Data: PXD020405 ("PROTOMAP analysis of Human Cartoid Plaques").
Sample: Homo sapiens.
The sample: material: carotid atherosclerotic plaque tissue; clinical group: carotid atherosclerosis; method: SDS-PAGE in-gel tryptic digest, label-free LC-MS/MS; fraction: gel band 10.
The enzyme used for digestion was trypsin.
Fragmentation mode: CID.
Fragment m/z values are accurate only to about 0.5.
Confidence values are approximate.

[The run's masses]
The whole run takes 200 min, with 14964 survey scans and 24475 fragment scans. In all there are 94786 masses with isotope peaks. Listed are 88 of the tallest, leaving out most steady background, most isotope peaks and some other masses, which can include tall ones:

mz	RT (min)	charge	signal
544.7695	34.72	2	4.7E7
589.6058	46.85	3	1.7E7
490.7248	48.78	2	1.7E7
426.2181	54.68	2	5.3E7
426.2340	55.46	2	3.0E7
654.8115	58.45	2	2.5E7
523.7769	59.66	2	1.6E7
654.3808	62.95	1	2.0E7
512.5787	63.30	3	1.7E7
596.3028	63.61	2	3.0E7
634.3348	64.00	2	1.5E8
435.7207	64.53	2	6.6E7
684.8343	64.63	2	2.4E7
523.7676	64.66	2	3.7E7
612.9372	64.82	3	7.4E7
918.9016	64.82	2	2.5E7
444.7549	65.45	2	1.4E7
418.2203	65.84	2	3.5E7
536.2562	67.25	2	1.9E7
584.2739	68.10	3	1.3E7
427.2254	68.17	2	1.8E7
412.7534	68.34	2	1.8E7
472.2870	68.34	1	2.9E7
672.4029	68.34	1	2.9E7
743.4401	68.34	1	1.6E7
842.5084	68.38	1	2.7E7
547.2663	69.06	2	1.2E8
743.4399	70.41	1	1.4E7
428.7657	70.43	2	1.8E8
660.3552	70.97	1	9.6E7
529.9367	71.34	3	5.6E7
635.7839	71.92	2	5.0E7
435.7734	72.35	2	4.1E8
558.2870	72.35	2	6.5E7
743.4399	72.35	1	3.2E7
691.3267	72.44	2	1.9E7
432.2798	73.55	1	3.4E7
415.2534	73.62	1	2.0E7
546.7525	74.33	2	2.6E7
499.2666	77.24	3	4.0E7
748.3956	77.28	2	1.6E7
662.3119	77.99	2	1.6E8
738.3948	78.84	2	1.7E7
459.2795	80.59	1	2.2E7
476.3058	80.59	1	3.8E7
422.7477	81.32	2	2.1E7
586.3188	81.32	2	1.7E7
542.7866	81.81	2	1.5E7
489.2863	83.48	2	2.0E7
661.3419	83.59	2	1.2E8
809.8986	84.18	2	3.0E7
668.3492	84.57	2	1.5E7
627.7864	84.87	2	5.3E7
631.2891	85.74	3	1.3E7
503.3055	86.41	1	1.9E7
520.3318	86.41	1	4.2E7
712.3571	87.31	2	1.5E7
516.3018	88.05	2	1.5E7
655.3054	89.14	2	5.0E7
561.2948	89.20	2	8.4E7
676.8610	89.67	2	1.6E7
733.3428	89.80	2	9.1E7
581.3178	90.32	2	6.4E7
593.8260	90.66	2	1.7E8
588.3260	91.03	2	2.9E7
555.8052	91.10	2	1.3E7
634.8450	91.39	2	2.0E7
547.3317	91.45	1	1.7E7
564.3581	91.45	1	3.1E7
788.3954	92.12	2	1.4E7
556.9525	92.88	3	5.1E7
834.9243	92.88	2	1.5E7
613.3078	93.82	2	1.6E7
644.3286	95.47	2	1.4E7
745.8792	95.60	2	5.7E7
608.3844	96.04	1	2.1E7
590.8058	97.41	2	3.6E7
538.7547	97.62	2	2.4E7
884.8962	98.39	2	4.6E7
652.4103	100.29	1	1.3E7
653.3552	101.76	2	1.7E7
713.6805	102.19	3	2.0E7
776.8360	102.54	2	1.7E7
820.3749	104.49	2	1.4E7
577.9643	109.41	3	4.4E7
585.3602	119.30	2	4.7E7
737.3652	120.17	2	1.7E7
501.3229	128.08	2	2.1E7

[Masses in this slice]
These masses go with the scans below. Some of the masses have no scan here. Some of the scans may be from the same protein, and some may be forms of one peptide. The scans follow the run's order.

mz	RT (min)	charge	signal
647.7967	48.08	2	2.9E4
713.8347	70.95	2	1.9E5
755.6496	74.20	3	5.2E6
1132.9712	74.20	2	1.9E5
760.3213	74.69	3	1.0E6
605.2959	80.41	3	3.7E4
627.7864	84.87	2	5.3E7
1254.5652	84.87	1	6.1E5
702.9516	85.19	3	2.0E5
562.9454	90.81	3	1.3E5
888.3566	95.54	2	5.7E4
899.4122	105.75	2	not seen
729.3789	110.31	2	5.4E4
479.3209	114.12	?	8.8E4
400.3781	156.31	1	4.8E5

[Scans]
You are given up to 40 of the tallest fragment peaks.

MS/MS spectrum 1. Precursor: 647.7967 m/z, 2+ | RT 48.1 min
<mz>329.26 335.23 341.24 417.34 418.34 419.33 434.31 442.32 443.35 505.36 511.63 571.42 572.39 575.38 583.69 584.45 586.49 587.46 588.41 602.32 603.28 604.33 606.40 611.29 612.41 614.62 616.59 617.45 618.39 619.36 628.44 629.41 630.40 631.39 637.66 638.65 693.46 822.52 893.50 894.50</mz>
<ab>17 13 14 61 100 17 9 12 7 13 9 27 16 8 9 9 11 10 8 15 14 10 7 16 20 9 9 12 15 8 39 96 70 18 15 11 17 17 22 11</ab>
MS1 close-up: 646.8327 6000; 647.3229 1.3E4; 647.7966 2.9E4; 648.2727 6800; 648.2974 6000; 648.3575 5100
Match: AGC(pam)VAESTAVC(cam)R 0.70 or another sequence or form 0.30
Explained peaks:
335.23 → y2
434.31 → y3
505.36 → y4
602.32 → b6
606.40 → y5
612.41 → y11^2
693.46 → y6
822.52 → y7
893.50 → y8
894.50 → y8+i

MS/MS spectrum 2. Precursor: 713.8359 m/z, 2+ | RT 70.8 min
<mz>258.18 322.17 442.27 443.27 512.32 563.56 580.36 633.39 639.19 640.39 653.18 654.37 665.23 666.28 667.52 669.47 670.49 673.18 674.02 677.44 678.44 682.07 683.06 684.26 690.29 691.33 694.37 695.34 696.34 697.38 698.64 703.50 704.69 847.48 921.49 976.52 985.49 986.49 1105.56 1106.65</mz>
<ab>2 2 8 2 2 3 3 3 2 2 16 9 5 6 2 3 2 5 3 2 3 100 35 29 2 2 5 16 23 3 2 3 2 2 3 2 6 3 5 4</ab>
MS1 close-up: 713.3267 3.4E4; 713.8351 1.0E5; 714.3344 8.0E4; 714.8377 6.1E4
Match: RLGDLYEEEM(ox)R 0.60 or another sequence or form 0.40
Explained peaks:
322.17 → y2
442.27 → b4
443.27 → b4+i
580.36 → y4
847.48 → b7
976.52 → b8
985.49 → y7
986.49 → y7+i
1105.56 → b9
1106.65 → b9+i

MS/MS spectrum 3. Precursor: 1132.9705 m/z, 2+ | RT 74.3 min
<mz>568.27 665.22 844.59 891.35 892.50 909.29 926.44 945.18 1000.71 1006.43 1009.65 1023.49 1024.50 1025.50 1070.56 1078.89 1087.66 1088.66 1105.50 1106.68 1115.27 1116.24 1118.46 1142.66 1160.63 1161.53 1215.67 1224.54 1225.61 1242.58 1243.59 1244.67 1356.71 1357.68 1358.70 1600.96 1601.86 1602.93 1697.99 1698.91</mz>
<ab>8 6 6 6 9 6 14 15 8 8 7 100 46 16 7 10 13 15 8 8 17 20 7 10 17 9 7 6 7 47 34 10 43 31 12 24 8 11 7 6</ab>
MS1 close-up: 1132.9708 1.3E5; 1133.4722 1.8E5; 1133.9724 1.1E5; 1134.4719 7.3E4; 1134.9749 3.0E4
Match: SC(cam)ESNSPFPVHPGTAEC(cam)C(cam)TK 0.99
Explained peaks:
568.27 → y4
665.22 → b6
844.59 → y15^2
891.35 → b8-18
892.50 → b8-17 or y16-18^2
926.44 → y8
945.18 → y17^2
1000.71 → y18-18^2 or b18-18^2
1023.49 → y9
1024.50 → y9+i
1087.66 → b10-18
1088.66 → b10-17
1105.50 → b10
1160.63 → y10
1161.53 → y10+i
1224.54 → b11-18
1225.61 → b11-17
1242.58 → b11
1243.59 → b11+i
1356.71 → y12
1357.68 → y12+i
1600.96 → y14
1601.86 → y14+i
1697.99 → b16
1698.91 → b16+i

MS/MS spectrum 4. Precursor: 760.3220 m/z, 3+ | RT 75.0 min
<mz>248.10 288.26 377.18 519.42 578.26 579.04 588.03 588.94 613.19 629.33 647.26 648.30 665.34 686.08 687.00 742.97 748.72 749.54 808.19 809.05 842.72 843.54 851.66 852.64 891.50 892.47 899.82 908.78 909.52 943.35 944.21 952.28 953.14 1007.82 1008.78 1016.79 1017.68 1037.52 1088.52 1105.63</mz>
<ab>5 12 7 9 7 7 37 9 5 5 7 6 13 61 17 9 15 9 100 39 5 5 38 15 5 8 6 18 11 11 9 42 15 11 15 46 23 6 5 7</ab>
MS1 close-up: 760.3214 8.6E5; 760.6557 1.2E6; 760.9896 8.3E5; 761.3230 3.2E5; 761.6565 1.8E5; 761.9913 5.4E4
Compared with scan 3, this peptide measures about 14.02 Da heavier. The peaks in common include that scan's b6 and b10. Shifted by that mass, divided by the ion's charge: that scan's y9 to 1037.52, y15^2 to 851.66, y17^2 to 952.28.
Match: SC(cam)ESNSPFPVHPGTAEC(pam)C(cam)TK 0.65 or another sequence or form 0.35
Explained peaks:
377.18 → b3
519.42 → y9^2
578.26 → b5
588.03 → y10^2
647.26 → b6-18
665.34 → b6
686.08 → y12^2
808.19 → y14^2
851.66 → y15^2
891.50 → b8-18
908.78 → y16^2
909.52 → b8
952.28 → y17^2
1016.79 → y18^2 or b18^2
1037.52 → y9
1105.63 → b10

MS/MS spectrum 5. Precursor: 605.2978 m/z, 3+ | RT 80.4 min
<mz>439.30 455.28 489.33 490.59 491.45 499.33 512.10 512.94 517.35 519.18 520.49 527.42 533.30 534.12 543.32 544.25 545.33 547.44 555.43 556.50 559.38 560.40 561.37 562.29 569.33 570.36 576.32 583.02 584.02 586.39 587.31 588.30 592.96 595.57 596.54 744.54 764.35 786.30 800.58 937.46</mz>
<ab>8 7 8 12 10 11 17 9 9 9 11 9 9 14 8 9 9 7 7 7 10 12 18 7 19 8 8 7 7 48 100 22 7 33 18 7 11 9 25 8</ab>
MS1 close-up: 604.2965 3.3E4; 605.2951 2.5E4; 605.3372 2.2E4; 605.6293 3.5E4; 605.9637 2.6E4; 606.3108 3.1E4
Match: none found

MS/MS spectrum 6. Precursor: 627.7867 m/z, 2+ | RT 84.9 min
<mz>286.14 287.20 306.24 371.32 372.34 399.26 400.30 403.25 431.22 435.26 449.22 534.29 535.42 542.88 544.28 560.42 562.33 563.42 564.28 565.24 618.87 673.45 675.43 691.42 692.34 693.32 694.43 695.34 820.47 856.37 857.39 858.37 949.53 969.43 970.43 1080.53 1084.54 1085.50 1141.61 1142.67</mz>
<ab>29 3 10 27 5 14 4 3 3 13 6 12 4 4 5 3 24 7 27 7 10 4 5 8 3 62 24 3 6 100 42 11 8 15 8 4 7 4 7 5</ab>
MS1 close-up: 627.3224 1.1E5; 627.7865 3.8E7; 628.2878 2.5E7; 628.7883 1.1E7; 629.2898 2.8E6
Match: LGDLYEEEMR 0.99
Explained peaks:
286.14 → b3
306.24 → y2
371.32 → a4
399.26 → b4
400.30 → b4+i
435.26 → y3
542.88 → y8^2
544.28 → b5-18
562.33 → b5
563.42 → b5+i
564.28 → y4
565.24 → y4+i
618.87 → prec-18^2
673.45 → b6-18
675.43 → y5-18
691.42 → b6
692.34 → b6+i
693.32 → y5
694.43 → y5+i
820.47 → b7
856.37 → y6
857.39 → y6+i
949.53 → b8
969.43 → y7
970.43 → y7+i
1080.53 → b9
1084.54 → y8
1085.50 → y8+i
1141.61 → y9
1142.67 → y9+i

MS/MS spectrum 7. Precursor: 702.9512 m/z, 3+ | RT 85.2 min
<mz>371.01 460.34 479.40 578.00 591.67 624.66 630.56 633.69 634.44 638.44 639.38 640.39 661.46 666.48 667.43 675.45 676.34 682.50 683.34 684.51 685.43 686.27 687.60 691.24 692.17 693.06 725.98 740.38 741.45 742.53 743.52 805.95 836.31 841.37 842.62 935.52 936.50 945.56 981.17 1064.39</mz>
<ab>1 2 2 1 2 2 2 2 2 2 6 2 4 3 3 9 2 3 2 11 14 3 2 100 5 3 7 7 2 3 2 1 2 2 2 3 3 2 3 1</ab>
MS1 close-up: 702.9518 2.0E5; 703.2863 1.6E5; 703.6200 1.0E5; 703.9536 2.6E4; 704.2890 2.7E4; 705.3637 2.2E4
Match: SLGEC(cam)C(pam)DVEDSTTC(cam)FNAK 0.35 or another sequence or form 0.65
Explained peaks:
639.38 → y5
640.39 → y5+i
675.45 → b12-18^2
684.51 → b12^2
725.98 → b13-18^2
740.38 → y6
741.45 → y6+i
841.37 → y7
935.52 → b8
981.17 → b17^2
1064.39 → b9

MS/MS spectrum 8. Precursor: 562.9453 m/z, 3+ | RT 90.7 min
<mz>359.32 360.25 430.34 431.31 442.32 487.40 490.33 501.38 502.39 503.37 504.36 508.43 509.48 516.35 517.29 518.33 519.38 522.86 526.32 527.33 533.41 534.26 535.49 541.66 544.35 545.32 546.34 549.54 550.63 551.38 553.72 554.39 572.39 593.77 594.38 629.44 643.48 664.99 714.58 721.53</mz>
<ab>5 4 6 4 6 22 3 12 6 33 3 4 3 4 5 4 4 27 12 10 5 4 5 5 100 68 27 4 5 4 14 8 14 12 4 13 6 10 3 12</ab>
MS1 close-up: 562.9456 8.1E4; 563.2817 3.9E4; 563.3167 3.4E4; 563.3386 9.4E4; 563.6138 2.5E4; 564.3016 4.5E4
Match: QGPTNEAQM(ox)AAAAALAR 0.90
Explained peaks:
359.32 → y3
430.34 → y4
487.40 → b9^2
501.38 → y5
522.86 → b10^2
554.39 → y6-18
572.39 → y6
593.77 → b12^2
629.44 → b13^2
643.48 → y7
664.99 → b14^2
714.58 → y8
721.53 → b15^2

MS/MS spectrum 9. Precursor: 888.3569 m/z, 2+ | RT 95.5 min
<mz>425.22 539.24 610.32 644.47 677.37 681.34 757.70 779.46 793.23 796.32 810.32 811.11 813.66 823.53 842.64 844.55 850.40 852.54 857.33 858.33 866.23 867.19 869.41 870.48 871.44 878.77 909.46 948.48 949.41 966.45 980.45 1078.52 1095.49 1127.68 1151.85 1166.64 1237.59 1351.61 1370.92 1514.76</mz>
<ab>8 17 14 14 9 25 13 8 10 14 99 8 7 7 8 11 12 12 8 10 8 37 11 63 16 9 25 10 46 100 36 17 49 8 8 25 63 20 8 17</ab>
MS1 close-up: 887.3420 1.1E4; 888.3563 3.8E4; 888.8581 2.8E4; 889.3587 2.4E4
Match: EM(ox)EENFAVEAANYQD 0.99
Explained peaks:
425.22 → y3
539.24 → y4
610.32 → y5
681.34 → y6
779.46 → b6-17
796.32 → b6
810.32 → y7
850.40 → b7-17
867.19 → b7
909.46 → y8
948.48 → b8-18
949.41 → b8-17
966.45 → b8
980.45 → y9
1078.52 → b9-17
1095.49 → b9
1127.68 → y10
1166.64 → b10
1237.59 → b11
1351.61 → b12
1514.76 → b13

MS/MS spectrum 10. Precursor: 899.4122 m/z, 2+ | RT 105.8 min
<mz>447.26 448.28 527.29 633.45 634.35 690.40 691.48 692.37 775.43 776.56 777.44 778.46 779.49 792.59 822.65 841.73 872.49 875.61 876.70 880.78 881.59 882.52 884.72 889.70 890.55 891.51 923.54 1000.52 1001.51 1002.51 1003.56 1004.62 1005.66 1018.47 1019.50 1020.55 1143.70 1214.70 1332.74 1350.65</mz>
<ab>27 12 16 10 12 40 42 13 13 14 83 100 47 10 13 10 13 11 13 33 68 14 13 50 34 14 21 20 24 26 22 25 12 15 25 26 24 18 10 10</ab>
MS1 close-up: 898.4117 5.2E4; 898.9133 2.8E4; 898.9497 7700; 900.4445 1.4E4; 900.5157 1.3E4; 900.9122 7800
Match: SRTM(ox)TPAGGSGSGLSDSGR via the M+1 peak 0.45 or another sequence or form 0.55
Explained peaks:
634.35 → y6
690.40 → b6
691.48 → y7
692.37 → y7+i
777.44 → y17^2
778.46 → y8
779.49 → y8+i
875.61 → b9
889.70 → prec-18^2
1001.51 → b11-18
1002.51 → b11-17
1018.47 → y12-18
1019.50 → b11

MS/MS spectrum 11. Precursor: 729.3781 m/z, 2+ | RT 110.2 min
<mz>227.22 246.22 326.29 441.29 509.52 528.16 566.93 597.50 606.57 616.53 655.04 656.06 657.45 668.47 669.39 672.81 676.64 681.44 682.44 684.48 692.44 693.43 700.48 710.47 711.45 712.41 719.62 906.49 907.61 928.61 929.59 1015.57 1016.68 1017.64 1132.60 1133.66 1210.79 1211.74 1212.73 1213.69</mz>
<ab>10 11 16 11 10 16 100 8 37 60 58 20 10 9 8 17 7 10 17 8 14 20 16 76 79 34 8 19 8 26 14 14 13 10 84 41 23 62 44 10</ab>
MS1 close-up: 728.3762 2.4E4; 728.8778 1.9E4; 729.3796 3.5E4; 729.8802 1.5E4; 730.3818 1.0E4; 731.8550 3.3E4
Match: SQQPSQGQSQLLR via the M+1 peak 0.40 or another sequence or form 0.60
Explained peaks:
326.29 → b3-18
441.29 → b4
528.16 → b5
616.53 → y5
676.64 → y12-18^2
928.61 → b9

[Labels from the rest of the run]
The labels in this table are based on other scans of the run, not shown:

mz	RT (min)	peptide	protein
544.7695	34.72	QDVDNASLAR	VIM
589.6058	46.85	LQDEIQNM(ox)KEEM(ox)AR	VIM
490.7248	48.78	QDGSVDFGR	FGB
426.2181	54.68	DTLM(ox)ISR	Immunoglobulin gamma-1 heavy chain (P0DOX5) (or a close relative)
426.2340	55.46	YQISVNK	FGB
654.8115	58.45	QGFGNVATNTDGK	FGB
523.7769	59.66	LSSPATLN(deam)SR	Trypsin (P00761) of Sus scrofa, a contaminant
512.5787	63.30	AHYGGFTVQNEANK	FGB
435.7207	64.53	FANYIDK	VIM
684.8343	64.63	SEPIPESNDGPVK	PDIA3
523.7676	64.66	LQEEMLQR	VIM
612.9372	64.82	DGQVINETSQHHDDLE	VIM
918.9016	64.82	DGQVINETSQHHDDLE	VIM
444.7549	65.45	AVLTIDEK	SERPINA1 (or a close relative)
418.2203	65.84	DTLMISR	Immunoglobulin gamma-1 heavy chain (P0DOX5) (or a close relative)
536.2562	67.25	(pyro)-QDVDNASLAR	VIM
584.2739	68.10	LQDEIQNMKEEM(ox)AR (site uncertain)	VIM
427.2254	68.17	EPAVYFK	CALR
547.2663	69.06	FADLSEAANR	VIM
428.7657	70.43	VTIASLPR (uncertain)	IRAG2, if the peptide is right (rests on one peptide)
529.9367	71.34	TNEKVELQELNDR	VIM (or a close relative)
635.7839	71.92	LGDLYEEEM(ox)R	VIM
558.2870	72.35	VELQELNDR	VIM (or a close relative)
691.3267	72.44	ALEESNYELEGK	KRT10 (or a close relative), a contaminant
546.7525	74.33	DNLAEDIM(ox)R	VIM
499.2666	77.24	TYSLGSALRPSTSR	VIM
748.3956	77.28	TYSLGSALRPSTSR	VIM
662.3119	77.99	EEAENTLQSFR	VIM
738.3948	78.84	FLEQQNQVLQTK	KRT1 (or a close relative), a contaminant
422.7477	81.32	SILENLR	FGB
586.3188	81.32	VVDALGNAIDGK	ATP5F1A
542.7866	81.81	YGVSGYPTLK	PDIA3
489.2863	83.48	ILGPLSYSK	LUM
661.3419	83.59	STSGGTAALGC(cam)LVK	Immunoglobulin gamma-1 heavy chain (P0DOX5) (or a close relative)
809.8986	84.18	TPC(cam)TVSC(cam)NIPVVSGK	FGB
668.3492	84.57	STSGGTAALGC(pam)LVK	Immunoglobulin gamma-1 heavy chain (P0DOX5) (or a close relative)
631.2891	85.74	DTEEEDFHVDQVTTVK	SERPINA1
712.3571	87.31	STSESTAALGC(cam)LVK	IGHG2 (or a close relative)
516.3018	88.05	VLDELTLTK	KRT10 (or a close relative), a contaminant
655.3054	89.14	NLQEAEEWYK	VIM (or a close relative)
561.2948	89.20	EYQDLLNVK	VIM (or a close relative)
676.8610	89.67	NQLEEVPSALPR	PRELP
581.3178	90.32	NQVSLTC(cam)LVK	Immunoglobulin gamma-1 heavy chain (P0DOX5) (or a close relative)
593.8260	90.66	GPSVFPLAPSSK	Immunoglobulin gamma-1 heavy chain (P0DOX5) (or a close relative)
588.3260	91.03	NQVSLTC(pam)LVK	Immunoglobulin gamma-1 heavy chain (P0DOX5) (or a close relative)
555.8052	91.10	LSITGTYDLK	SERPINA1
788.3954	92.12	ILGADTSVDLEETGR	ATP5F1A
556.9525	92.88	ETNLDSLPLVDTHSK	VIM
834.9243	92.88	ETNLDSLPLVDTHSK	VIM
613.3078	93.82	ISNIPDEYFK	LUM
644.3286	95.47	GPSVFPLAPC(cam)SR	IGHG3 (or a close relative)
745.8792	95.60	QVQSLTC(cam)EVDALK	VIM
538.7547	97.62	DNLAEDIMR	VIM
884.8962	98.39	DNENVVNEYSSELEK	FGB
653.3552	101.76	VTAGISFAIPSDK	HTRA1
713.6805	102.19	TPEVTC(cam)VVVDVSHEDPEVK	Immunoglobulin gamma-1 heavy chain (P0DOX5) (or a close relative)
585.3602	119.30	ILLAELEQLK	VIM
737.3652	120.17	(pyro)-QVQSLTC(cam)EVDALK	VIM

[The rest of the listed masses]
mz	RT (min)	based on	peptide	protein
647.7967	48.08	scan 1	AGC(pam)VAESTAVC(cam)R (uncertain)	FCGBP, if the peptide is right
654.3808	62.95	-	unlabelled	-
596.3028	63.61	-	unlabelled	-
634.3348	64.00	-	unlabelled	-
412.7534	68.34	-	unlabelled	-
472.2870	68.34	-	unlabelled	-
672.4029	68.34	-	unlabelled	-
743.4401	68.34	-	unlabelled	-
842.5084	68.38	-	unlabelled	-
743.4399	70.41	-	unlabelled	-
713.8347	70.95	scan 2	RLGDLYEEEM(ox)R (uncertain)	VIM, if the peptide is right
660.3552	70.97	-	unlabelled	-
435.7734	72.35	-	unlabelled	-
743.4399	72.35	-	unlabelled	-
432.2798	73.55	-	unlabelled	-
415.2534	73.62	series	likely a PEG-type polymer or detergent, in a series 44.026 Da apart in neutral mass	-
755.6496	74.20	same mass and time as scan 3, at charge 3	SC(cam)ESNSPFPVHPGTAEC(cam)C(cam)TK	GC
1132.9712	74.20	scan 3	SC(cam)ESNSPFPVHPGTAEC(cam)C(cam)TK	GC
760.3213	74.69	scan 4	SC(cam)ESNSPFPVHPGTAEC(pam)C(cam)TK (uncertain)	GC, if the peptide is right
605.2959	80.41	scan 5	unlabelled	-
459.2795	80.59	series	likely a PEG-type polymer or detergent, in a series 44.026 Da apart in neutral mass	-
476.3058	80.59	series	likely a PEG-type polymer or detergent, in a series 44.026 Da apart in neutral mass	-
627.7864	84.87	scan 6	LGDLYEEEMR	VIM
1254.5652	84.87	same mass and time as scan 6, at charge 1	LGDLYEEEMR	VIM
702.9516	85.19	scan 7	SLGEC(cam)C(pam)DVEDSTTC(cam)FNAK (only a guess)	GC, if the peptide is right
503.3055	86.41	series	likely a PEG-type polymer or detergent, in a series 44.026 Da apart in neutral mass	-
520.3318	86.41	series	likely a PEG-type polymer or detergent, in a series 44.026 Da apart in neutral mass	-
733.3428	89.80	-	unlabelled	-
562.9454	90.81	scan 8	QGPTNEAQM(ox)AAAAALAR	UBXN6
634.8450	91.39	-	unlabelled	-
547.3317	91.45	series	likely a PEG-type polymer or detergent, in a series 44.026 Da apart in neutral mass	-
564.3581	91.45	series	likely a PEG-type polymer or detergent, in a series 44.026 Da apart in neutral mass	-
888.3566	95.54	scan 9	EM(ox)EENFAVEAANYQD	VIM
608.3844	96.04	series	likely a PEG-type polymer or detergent, in a series 44.026 Da apart in neutral mass	-
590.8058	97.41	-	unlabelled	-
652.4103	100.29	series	likely a PEG-type polymer or detergent, in a series 44.026 Da apart in neutral mass	-
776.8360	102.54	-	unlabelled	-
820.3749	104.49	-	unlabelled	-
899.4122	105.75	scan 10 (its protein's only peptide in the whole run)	SRTM(ox)TPAGGSGSGLSDSGR via the M+1 peak (only a guess)	LZTS3, if the peptide is right (rests on one peptide)
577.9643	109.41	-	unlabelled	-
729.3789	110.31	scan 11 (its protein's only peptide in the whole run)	SQQPSQGQSQLLR via the M+1 peak (only a guess)	TRIOBP, if the peptide is right (rests on one peptide)
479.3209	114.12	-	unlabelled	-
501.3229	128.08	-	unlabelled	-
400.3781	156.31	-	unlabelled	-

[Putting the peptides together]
- Scans 6 and 9: 2 peptides of Vimentin (VIM, P08670). These scans cover residues 146-155 and 346-360 of its 466 residues. Scan 2 may belong here too.